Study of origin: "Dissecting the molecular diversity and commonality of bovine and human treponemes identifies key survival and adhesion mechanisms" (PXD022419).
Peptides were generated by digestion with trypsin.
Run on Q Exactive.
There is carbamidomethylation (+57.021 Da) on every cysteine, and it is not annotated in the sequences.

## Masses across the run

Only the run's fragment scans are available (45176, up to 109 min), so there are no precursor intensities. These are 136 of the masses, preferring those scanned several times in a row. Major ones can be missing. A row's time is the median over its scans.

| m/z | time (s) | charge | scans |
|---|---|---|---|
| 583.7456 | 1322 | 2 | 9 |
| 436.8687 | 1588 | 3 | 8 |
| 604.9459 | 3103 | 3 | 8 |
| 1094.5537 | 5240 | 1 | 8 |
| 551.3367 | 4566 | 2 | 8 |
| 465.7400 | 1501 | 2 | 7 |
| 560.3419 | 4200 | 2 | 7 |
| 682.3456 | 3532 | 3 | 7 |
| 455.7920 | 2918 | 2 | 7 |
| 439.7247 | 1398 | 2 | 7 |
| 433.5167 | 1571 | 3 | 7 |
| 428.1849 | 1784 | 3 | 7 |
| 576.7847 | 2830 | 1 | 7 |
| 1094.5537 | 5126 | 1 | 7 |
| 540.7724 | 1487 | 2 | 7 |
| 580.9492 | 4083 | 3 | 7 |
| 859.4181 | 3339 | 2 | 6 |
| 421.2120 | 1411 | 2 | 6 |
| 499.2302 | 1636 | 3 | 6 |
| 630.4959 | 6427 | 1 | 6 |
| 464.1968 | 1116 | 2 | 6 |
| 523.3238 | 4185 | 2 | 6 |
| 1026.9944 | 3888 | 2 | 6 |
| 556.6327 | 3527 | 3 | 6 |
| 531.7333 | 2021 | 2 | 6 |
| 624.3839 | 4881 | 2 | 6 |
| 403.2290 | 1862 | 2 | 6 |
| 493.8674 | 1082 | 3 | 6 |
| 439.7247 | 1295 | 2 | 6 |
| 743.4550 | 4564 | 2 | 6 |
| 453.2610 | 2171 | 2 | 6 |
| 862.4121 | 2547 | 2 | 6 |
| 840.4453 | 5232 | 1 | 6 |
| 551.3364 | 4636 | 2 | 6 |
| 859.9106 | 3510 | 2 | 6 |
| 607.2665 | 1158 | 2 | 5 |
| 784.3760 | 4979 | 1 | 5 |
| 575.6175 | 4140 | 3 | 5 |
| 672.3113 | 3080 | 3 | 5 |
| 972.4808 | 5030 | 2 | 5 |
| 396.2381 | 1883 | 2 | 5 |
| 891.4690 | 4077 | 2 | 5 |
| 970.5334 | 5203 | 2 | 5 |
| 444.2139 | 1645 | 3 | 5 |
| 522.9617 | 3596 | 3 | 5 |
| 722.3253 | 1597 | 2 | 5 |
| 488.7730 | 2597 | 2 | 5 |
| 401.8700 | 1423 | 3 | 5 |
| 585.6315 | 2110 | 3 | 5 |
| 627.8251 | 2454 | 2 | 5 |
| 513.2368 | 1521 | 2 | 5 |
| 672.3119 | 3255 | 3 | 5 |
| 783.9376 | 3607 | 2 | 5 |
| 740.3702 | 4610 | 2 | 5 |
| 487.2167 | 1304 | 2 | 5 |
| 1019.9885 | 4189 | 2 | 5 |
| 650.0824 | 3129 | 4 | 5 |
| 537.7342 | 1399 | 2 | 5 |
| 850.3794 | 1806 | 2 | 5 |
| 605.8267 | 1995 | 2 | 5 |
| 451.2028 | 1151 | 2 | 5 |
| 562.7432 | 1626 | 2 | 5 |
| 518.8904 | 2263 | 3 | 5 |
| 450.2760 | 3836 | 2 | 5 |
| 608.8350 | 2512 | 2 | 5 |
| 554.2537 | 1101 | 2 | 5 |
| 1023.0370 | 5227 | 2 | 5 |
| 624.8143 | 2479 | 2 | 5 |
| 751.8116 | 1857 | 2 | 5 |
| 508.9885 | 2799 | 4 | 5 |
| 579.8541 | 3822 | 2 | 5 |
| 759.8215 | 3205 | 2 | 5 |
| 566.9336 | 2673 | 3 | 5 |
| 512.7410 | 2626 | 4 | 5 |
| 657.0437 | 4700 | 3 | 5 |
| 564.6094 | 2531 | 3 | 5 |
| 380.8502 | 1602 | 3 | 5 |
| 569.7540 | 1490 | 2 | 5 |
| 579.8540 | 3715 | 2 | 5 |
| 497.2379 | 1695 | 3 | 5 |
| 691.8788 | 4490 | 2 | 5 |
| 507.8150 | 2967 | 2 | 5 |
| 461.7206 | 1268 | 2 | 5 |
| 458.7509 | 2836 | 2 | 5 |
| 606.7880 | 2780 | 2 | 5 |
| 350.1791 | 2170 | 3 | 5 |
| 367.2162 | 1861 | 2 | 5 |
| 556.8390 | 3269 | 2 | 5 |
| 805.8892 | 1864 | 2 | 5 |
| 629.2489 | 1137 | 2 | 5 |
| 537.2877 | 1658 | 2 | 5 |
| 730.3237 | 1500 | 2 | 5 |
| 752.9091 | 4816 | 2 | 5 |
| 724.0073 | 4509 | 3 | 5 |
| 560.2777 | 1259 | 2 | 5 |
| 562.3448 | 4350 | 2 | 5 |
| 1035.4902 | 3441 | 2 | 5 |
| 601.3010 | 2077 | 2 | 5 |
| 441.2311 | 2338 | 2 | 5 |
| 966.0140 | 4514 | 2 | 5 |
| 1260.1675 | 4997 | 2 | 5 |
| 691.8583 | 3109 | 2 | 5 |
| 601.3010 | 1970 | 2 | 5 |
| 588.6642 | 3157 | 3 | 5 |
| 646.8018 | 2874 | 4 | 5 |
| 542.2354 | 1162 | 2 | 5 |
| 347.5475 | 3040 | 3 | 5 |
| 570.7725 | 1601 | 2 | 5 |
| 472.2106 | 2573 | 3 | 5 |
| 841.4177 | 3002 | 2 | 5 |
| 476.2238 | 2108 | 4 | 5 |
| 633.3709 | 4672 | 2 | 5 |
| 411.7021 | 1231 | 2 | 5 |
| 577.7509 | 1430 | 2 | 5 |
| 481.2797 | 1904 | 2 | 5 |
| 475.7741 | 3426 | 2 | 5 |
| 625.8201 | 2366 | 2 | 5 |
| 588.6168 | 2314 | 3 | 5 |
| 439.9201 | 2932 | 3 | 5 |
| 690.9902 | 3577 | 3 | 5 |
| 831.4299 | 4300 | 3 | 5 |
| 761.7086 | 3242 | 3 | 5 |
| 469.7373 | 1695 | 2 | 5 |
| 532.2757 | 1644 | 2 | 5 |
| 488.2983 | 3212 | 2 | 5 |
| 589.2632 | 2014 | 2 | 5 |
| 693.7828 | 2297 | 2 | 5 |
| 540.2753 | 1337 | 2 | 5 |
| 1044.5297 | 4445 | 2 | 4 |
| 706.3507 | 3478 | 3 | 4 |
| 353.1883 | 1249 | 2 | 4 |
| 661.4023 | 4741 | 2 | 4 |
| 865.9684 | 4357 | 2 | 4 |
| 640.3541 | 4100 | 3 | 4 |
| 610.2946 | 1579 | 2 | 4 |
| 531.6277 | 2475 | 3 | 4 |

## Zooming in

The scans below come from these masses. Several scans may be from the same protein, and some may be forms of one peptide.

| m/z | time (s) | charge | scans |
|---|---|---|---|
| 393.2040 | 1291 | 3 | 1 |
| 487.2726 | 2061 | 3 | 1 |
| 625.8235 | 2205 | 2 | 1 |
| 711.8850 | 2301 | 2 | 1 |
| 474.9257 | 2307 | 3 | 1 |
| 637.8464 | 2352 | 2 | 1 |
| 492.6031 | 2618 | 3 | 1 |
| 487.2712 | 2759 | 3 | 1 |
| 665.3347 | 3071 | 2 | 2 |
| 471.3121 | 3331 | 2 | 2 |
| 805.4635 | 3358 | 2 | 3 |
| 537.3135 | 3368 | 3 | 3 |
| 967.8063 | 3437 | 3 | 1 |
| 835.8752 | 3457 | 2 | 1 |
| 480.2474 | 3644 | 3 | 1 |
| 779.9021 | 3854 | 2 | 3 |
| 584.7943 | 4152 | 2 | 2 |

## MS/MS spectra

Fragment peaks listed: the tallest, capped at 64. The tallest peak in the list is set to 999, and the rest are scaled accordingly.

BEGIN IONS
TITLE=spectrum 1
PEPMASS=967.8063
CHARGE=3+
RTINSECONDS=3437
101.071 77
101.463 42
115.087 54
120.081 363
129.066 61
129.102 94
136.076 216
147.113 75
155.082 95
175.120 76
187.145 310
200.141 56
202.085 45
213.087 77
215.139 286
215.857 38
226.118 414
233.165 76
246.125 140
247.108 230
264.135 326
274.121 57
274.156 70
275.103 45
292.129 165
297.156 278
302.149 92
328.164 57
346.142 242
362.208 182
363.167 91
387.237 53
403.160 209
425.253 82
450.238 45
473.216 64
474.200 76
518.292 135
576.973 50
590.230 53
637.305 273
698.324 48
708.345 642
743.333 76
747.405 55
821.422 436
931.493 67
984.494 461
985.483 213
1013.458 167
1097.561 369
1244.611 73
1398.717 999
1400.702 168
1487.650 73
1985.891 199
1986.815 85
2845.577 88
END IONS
Explained peaks: a1+ 101.071, imm(F) 120.081, int AG 129.066, imm(Y) 136.076, int PG 155.082, y1+ 175.120, int AK 200.141, int PD 213.087, int PQ 226.118, a2+ 264.135, b2-H2O+ 274.121, b2-NH3+ 275.103, b2+ 292.129, int APQ 297.156, int PGF 302.149, b3-NH3+ 346.142, b3+ 363.167, b4-NH3+ 403.160, int PQAK 425.253, b5-H2O+ 473.216, b5-NH3+ 474.200, y5+ 637.305, b7-H2O+ 698.324, y6+ 708.345, b14-H2O++ 743.333, y7+ 821.422, y8+ 984.494, y9+ 1097.561, y12+ 1398.717
Possible peptides:
1. QYAGAPQAKPDNFDPGFLYIAGQYNR, 0.90

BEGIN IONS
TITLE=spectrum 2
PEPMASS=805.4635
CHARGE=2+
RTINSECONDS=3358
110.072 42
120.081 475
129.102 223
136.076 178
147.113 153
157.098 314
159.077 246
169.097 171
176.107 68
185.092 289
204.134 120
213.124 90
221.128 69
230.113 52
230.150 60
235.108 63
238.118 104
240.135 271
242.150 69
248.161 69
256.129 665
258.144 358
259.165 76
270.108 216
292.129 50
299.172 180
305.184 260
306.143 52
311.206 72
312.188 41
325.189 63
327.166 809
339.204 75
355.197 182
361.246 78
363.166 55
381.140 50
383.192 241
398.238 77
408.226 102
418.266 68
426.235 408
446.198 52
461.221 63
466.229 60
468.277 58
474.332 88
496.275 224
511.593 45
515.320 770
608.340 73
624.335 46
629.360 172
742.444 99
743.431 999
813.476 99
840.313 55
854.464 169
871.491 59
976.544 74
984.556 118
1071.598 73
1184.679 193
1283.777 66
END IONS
Explained peaks: y1-H2O+ 129.102, y1+ 147.113, a2+ 157.098, int PA 169.097, b2+ 185.092, y2-H2O+ 230.150, b3-H2O+ 238.118, int PAA 240.135, int LQ 242.150, y2+ 248.161, b3+ 256.129, int PGD 270.108, a4+ 299.172, b4+ 327.166, int LQP 339.204, y3+ 361.246, int PGDI 383.192, a5+ 398.238, b5-H2O+ 408.226, b5+ 426.235, y4+ 474.332, int PGDII 496.275, b7-H2O+ 608.340, y7+ 743.431, y8-NH3+ 854.464, y8+ 871.491, y10+ 1071.598, y11+ 1184.679
Possible peptides:
1. SPAAVLSLQPGDIITK, 0.99
Probably co-isolated: TGVFTGAYAINPLTGK, charge 2, m/z 805.43; its peaks: b2+ 159.077, y2+ 204.134, b3+ 258.144, y3+ 305.184, y4+ 418.266, y5+ 515.320, y6+ 629.360, y7+ 742.444, y9+ 976.544

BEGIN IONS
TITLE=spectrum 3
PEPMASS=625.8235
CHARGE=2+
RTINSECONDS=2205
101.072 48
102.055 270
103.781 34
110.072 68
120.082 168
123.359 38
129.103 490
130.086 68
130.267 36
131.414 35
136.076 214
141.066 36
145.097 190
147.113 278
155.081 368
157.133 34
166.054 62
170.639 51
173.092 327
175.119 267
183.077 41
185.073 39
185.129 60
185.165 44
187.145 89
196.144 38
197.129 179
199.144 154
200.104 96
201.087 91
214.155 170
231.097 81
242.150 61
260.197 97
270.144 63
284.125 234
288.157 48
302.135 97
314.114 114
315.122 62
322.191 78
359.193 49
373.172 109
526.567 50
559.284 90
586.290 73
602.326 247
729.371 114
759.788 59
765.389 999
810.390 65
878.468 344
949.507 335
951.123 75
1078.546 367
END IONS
Explained peaks: imm(E) 102.055, imm(Y) 136.076, a2+ 145.097, b2-H2O+ 155.081, int AL-CO 157.133, b2+ 173.092, y1+ 175.119, int EA-H2O 183.077, int AL 185.129, int EA 201.087, int TE 231.097, b3-H2O+ 284.125, b3+ 302.135, b4+ 373.172, y5+ 602.326, y6+ 765.389, y7+ 878.468, y8+ 949.507, y9+ 1078.546
Possible peptides:
1. ATEALYNEALR, 0.99

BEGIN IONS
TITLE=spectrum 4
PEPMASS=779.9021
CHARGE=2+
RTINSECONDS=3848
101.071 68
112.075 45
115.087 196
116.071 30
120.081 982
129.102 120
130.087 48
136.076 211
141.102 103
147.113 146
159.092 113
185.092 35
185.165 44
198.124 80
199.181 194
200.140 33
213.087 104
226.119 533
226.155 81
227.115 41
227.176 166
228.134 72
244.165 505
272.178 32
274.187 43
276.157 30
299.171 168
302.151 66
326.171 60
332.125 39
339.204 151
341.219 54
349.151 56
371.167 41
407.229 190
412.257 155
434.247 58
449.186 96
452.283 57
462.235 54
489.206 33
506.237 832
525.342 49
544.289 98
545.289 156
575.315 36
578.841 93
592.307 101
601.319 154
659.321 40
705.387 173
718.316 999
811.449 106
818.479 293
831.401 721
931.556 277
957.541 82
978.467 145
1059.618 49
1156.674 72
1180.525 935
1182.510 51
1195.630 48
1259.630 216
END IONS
Explained peaks: imm(F) 120.081, y1-H2O+ 129.102, y1-NH3+ 130.087, y1+ 147.113, imm(W) 159.092, a2+ 272.178, y2+ 276.157, y9-H2O++ 544.289, b5+ 601.319, y7+ 811.449, y11-CH4SO+ 1195.630, y11+ 1259.630
Possible peptides:
1. LWPGFM[Oxidation]PLPIDEK, 0.90
Probably co-isolated: SRFDPDLFSDPQIIINAYPK, charge 3, m/z 779.40; its peaks: y2+ 244.165, y3+ 407.229, b4+ 506.237, y5+ 592.307, y6+ 705.387, b6+ 718.316, y7+ 818.479, b7+ 831.401, y8+ 931.556, b8+ 978.467, y9+ 1059.618, y10+ 1156.674, b10+ 1180.525

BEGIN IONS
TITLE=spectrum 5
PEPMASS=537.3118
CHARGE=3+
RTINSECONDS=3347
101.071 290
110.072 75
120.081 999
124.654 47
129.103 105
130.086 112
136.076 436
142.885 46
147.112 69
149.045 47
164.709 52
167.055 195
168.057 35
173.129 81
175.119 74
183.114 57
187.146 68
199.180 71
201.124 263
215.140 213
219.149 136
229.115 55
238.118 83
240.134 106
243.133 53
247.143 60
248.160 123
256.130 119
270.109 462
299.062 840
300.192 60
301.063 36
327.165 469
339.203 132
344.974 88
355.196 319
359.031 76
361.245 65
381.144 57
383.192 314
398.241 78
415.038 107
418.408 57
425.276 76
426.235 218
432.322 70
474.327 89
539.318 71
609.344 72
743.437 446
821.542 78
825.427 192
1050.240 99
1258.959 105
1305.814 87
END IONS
The same neutral mass as scan 2, at another charge and at about the same time. Recurring here: scan 2's b3+, b4+, b5+, y1+, y2+, y3+, y4+ and y7+.
Explained peaks: imm(Q) 101.071, y1-H2O+ 129.103, y1-NH3+ 130.086, y1+ 147.112, b3-H2O+ 238.118, int PAA 240.134, y2+ 248.160, b3+ 256.130, int PGD 270.109, int VLS 300.192, b4+ 327.165, int LQP 339.203, y3+ 361.245, int PGDI 383.192, a5+ 398.241, b5+ 426.235, y4+ 474.327, b6+ 539.318, y7+ 743.437
Possible peptides:
1. SPAAVLSLQPGDIITK, 0.99

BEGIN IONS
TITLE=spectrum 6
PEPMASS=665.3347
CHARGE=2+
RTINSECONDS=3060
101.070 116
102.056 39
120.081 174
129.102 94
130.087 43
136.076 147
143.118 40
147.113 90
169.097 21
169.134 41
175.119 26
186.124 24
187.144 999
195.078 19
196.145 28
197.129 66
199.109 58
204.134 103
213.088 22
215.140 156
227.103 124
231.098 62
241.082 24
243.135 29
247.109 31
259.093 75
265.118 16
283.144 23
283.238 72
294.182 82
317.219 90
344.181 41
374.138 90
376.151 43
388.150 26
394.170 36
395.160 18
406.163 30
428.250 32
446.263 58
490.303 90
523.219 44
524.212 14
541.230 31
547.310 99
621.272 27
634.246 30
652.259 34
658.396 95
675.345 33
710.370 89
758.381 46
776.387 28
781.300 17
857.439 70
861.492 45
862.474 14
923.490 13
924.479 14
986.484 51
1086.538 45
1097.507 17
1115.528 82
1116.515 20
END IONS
Explained peaks: imm(E) 102.056, imm(F) 120.081, y1-H2O+ 129.102, y1-NH3+ 130.087, imm(Y) 136.076, y1+ 147.113, y2-H2O+ 186.124, a2+ 187.144, b2-H2O+ 197.129, y2+ 204.134, int TE-H2O 213.088, b2+ 215.140, int TE 231.098, int EE-H2O 241.082, int IE 243.135, int YT-H2O 247.109, int EE 259.093, int YT 265.118, y3+ 317.219, b3+ 344.181, int EEF-H2O 388.150, int EEF 406.163, y4-H2O+ 428.250, y4+ 446.263, int EFYT 541.230, y5+ 547.310, y6+ 710.370, y7+ 857.439, y8+ 986.484, y9-H2O+ 1097.507, y9+ 1115.528
Possible peptides:
1. TIEEFYTELGK, 0.99

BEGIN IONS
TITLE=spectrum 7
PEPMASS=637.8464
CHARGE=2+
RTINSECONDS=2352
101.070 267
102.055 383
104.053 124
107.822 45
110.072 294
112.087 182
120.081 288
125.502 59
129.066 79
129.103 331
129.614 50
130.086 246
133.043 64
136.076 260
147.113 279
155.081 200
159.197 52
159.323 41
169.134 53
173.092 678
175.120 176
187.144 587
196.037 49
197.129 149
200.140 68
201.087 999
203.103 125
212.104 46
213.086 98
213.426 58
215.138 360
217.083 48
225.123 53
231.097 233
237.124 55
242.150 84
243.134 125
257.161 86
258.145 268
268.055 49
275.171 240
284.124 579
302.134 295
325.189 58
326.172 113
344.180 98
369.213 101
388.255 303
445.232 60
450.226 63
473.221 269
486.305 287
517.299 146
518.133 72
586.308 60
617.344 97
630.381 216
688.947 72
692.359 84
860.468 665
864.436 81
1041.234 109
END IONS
Explained peaks: imm(Q) 101.070, imm(E) 102.055, y1-H2O+ 129.103, y1-NH3+ 130.086, y1+ 147.113, a2+ 173.092, int TI-CO 187.144, int TI-H2O 197.129, b2+ 201.087, int ET-CO 203.103, int ET-H2O 213.086, int TI 215.138, int EI-H2O 225.123, int ET 231.097, int LQ 242.150, int EI 243.134, y2-H2O+ 257.161, y2-NH3+ 258.145, y2+ 275.171, b3-H2O+ 284.124, b3+ 302.134, int ETI-H2O 326.172, int ETI 344.180, y3+ 388.255, int ETIT 445.232, int TEIE 473.221, y4+ 517.299, y5+ 630.381, y7+ 860.468
Possible peptides:
1. AETITEIELQK, 0.99

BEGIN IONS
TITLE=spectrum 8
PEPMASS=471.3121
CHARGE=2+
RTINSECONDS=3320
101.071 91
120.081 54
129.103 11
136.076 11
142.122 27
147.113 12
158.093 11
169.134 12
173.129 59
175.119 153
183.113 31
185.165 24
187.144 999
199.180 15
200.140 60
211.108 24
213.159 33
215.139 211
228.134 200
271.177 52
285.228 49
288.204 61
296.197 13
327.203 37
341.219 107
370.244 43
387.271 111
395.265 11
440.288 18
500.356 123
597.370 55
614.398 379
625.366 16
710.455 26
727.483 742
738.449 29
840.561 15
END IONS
Explained peaks: y1-NH3+ 158.093, y1+ 175.119, int IV-CO 185.165, a2+ 187.144, int LN-CO 200.140, int IV 213.159, b2+ 215.139, int LN 228.134, y2-NH3+ 271.177, y2+ 288.204, int NIV 327.203, int LLN 341.219, y3-NH3+ 370.244, y3+ 387.271, int LNIV 440.288, y4+ 500.356, y5-NH3+ 597.370, y5+ 614.398, y6-NH3+ 710.455, y6+ 727.483, y7+ 840.561
Possible peptides:
1. TLLNIVLR, 0.99

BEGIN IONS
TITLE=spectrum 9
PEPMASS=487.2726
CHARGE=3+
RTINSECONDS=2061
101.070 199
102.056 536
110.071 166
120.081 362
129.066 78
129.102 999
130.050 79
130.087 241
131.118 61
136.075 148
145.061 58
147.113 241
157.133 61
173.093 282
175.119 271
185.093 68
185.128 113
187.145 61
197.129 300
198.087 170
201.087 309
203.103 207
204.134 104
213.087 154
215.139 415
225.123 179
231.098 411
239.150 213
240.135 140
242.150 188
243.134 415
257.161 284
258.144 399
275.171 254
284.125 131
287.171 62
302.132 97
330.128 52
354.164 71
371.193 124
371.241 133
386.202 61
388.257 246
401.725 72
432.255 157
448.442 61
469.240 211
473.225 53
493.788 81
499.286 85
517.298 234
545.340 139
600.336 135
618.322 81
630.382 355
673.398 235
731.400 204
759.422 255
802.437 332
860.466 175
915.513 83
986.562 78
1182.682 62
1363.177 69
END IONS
Against scan 7, the neutral mass is about 185.12 Da heavier. Recurring here: scan 7's y1+, y2+, y3+, y4+, y5+ and y7+. Moved by the same mass: scan 7's b2+ to 386.202 (b4+ here).
Explained peaks: imm(Q) 101.070, imm(E) 102.056, y1-H2O+ 129.102, y1-NH3+ 130.087, y1+ 147.113, b4-NH3++ 185.093, b3-H2O+ 239.150, b3-NH3+ 240.135, b3+ 257.161, y2-NH3+ 258.144, y2+ 275.171, int AET-H2O 284.125, int AET 302.132, int ELQ 371.193, b4+ 386.202, y3+ 388.257, b5-H2O+ 469.240, int TEIE 473.225, y4-H2O+ 499.286, y4+ 517.298, b6+ 600.336, y5+ 630.382, y6+ 759.422, y7+ 860.466
Possible peptides:
1. GKAETITEIELQK, 0.99
Probably co-isolated: GSAEEALEQIKER, charge 3, m/z 487.25; its peaks: b2+ 145.061, y1+ 175.119, y3+ 432.255, y4+ 545.340, y5+ 673.398, y6+ 802.437, y8+ 986.562

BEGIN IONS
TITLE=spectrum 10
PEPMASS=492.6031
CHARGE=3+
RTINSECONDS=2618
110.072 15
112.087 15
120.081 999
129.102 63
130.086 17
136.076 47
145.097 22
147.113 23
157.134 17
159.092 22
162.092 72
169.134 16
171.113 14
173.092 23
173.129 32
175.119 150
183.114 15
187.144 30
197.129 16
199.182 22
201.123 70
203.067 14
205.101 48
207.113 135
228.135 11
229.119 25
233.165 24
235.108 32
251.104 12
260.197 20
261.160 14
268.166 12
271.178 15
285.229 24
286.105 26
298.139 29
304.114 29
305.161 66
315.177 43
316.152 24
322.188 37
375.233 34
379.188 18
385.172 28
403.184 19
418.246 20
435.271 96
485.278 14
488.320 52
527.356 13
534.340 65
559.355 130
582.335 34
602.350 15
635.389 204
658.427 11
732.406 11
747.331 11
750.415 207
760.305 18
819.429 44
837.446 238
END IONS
Explained peaks: imm(R-NH3) 112.087, y1+ 175.119, y2-NH3+ 271.178, y3+ 375.233, y4+ 488.320, y5+ 559.355, y6+ 658.427, b6+ 747.331
Possible peptides:
1. M[Oxidation]NKELDAVALSIR, 0.90
Probably co-isolated: FSDTVIFR, charge 2, m/z 492.76; its peaks: b2+ 235.108, y2+ 322.188, y3+ 435.271, y4+ 534.340, y5+ 635.389, y6+ 750.415, y7+ 837.446

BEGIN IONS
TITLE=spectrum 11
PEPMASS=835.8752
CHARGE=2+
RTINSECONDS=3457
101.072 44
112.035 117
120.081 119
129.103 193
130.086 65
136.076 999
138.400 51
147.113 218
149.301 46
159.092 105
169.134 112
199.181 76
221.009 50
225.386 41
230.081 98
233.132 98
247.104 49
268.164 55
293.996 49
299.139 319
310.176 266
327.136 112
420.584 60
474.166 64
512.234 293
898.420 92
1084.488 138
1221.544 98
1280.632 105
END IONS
Explained peaks: y1-H2O+ 129.103, y1-NH3+ 130.086, imm(Y) 136.076, y1+ 147.113, imm(W) 159.092, a2+ 299.139, y2+ 310.176, b2+ 327.136, b3+ 474.166, y4+ 512.234, y7+ 898.420, y9+ 1084.488
Possible peptides:
1. YYM[Oxidation]LADSWISDYK, 0.99

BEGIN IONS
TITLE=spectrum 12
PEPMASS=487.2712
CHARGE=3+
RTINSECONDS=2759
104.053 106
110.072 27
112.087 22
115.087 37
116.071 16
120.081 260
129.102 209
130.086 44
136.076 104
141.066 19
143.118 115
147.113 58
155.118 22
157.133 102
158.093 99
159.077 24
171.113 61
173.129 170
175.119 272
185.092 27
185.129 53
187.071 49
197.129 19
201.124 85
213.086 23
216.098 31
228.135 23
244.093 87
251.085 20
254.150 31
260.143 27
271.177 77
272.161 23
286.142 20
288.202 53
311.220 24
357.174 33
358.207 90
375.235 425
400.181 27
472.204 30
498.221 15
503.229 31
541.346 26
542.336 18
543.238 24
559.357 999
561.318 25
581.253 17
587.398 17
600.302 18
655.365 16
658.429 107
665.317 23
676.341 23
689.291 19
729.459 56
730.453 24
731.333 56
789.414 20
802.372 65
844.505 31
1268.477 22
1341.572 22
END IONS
Compared with scan 10, the neutral mass is about 16.00 Da lighter. The peaks in common include scan 10's y1+, y3+, y5+ and y6+. Moved by the same mass: that scan's b6+ to 731.333.
Explained peaks: imm(M) 104.053, imm(R-NH3) 112.087, int AV-CO 143.118, int AL-CO 157.133, y1-NH3+ 158.093, int DA-CO 159.077, int AV 171.113, int LS-CO 173.129, y1+ 175.119, int AL 185.129, int DA 187.071, int LS 201.124, int ALS-H2O 254.150, y2-NH3+ 271.177, int ALS 272.161, int DAV 286.142, y2+ 288.202, b6-H2O++ 357.174, y3-NH3+ 358.207, y3+ 375.235, b4+ 503.229, y5-H2O+ 541.346, y5-NH3+ 542.336, y5+ 559.357, y6+ 658.429, y7+ 729.459, b6+ 731.333, b7+ 802.372, y8+ 844.505
Possible peptides:
1. MNKELDAVALSIR, 0.99

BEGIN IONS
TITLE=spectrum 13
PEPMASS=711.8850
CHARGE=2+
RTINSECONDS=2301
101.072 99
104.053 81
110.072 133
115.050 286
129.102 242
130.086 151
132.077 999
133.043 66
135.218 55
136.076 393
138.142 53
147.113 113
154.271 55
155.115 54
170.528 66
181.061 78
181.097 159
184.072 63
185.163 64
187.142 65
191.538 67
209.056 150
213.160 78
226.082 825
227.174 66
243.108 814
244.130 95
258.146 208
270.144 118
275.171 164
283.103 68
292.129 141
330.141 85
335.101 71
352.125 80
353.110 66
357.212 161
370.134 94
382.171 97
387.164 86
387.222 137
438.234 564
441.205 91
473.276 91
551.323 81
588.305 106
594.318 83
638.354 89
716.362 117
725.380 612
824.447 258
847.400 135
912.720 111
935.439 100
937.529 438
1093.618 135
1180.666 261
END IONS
Explained peaks: imm(Q) 101.072, y1-H2O+ 129.102, y1-NH3+ 130.086, imm(Y) 136.076, y1+ 147.113, int VI-CO 185.163, int VI 213.160, b2-NH3+ 226.082, b2+ 243.108, int SGV 244.130, y2-NH3+ 258.146, y2+ 275.171, int YQ 292.129, b3+ 330.141, int SGVI 357.212, b4-NH3+ 370.134, b4+ 387.164, int IVSS 387.222, y3+ 438.234, y4+ 551.323, y5+ 638.354, y6+ 725.380, y7+ 824.447, y8+ 937.529, y10+ 1093.618, y11+ 1180.666
Possible peptides:
1. NQSGVIVSSIYQK, 0.99

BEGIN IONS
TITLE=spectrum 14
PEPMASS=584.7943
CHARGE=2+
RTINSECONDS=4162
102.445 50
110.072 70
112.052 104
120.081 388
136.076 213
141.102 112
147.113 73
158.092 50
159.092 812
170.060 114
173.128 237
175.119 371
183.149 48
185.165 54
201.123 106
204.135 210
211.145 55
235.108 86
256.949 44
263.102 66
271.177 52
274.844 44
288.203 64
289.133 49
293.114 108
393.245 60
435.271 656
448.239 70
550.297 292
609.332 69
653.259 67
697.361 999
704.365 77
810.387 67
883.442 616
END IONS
Explained peaks: imm(F) 120.081, y1-NH3+ 158.092, imm(W) 159.092, y1+ 175.119, int FD-CO 235.108, int FD 263.102, y2-NH3+ 271.177, y2+ 288.203, y3+ 435.271, y4+ 550.297, y5+ 697.361, y6+ 883.442
Possible peptides:
1. GDIWFDFIR, 0.99

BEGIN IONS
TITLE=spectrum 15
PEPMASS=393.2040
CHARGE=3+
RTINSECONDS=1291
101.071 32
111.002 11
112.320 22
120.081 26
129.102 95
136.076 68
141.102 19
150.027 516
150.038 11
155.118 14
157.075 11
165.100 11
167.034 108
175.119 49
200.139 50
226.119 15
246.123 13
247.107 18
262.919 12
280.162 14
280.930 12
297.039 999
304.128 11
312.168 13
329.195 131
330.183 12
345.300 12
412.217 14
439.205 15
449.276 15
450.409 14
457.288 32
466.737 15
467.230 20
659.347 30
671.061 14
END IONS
Explained peaks: imm(Q) 101.071, imm(Y) 136.076, y3++ 165.100, y1+ 175.119, a2+ 200.139, y3-NH3+ 312.168, y3+ 329.195, y4+ 457.288, y8-H2O++ 466.737, y8-NH3++ 467.230, y6+ 659.347
Possible peptides:
1. NLQYSDKPGR, 0.90

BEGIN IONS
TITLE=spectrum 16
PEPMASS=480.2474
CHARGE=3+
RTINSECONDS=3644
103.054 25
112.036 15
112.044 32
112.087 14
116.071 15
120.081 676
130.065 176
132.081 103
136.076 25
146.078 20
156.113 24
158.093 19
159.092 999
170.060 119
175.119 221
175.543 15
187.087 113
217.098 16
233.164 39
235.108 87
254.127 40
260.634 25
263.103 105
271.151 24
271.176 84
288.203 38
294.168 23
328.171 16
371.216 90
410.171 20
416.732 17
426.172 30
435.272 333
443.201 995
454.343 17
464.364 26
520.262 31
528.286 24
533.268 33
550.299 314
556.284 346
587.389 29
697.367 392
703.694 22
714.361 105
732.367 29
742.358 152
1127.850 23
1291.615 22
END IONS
Relative to scan 14, this peptide measures about 270.15 Da heavier. Recurring here: scan 14's y1+, y2+, y3+, y4+ and y5+.
Explained peaks: imm(R-NH3) 112.087, imm(F) 120.081, y1-NH3+ 158.093, imm(W) 159.092, y1+ 175.119, int FD-CO 235.108, b2-NH3+ 254.127, int FD 263.103, b2+ 271.151, y2-NH3+ 271.176, y2+ 288.203, b3+ 328.171, int FDF 410.171, b4-NH3+ 426.172, y3+ 435.272, b4+ 443.201, a5+ 528.286, y4-NH3+ 533.268, y4+ 550.299, b5+ 556.284, y5+ 697.367, b6+ 742.358
Possible peptides:
1. NRGDIWFDFIR, 0.99

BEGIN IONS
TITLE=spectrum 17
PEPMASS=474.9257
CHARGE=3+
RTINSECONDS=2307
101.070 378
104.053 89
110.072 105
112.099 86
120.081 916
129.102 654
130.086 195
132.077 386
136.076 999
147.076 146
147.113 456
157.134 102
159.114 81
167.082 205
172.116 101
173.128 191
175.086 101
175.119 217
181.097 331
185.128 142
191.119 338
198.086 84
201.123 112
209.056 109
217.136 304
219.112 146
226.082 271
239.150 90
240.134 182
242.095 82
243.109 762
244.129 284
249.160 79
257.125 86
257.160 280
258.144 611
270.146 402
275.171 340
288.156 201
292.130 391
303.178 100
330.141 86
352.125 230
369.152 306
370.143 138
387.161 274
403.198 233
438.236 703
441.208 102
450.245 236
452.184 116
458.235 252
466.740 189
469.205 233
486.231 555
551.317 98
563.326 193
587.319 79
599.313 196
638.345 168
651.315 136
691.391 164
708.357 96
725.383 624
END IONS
The same neutral mass as scan 13, at another charge and at about the same time. Shared peaks include that scan's b3+, b4+, y1+, y2+, y3+, y4+, y5+ and y6+.
Explained peaks: imm(Q) 101.070, y1-H2O+ 129.102, y1-NH3+ 130.086, imm(Y) 136.076, y1+ 147.113, int SI-CO 173.128, int SI 201.123, b2-NH3+ 226.082, b2+ 243.109, int SGV 244.129, y2-H2O+ 257.160, y2-NH3+ 258.144, int SSI-H2O 270.146, y2+ 275.171, int SSI 288.156, int YQ 292.130, b3+ 330.141, b4-H2O+ 369.152, b4+ 387.161, y3+ 438.236, a5+ 458.235, b5-NH3+ 469.205, b5+ 486.231, y4+ 551.317, b6+ 599.313, y5+ 638.345, y6-NH3+ 708.357, y6+ 725.383
Possible peptides:
1. NQSGVIVSSIYQK, 0.99
Probably co-isolated: QMQLFGAR, charge 2, m/z 475.75; its peaks: y1+ 175.119, y3+ 303.178, y4+ 450.245, y5+ 563.326, y6+ 691.391

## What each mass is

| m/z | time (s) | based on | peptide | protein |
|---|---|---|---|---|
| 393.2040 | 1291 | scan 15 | NLQYSDKPGR | Lipoprotein (S6A3C4) |
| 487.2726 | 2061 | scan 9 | GKAETITEIELQK | Uncharacterized protein (S6A2B4) |
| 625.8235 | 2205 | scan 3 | ATEALYNEALR | Lipoprotein (S6A3C4) |
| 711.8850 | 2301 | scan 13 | NQSGVIVSSIYQK | Trypsin domain/PDZ (S5ZWC2) |
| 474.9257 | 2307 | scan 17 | NQSGVIVSSIYQK | Trypsin domain/PDZ (S5ZWC2) |
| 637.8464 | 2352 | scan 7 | AETITEIELQK | Uncharacterized protein (S6A2B4) |
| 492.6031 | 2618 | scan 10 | M[Oxidation]NKELDAVALSIR | Transketolase (A0AA87TEG7) |
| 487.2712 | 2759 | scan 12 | MNKELDAVALSIR | Transketolase (A0AA87TEG7) |
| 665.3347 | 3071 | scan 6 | TIEEFYTELGK | Trypsin domain/PDZ (S5ZWC2) |
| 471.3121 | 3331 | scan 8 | TLLNIVLR | Uncharacterized protein (S6A2B4) |
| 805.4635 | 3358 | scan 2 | SPAAVLSLQPGDIITK | Trypsin domain/PDZ (S5ZWC2) |
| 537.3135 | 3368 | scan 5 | SPAAVLSLQPGDIITK | Trypsin domain/PDZ (S5ZWC2) |
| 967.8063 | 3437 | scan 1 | QYAGAPQAKPDNFDPGFLYIAGQYNR | Lipoprotein (S6A3C4) |
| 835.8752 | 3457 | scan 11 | YYM[Oxidation]LADSWISDYK | Lipoprotein (S6A3C4) |
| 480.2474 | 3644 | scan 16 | NRGDIWFDFIR | Trypsin domain/PDZ (S5ZWC2) |
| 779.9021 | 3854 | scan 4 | LWPGFM[Oxidation]PLPIDEK | Trypsin domain/PDZ (S5ZWC2) |
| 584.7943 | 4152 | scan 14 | GDIWFDFIR | Trypsin domain/PDZ (S5ZWC2) |

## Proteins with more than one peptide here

- Scans 1, 3, 11 and 15: 4 peptides of Lipoprotein (TPE_0940, S6A3C4, Treponema pedis). These scans cover residues 133-143, 206-218, 425-450 and 484-493 of its 493 residues.
- Scans 2, 4, 5, 6, 13, 14, 16 and 17: 6 peptides of Trypsin domain/PDZ (TPE_2201, S5ZWC2, Treponema pedis). These scans cover residues 403-415, 425-453 and 461-482 of its 494 residues.
- Scans 7, 8 and 9: 3 peptides of Uncharacterized protein (TPE_2761, S6A2B4, Treponema pedis). These scans cover residues 9-29 of its 44 residues.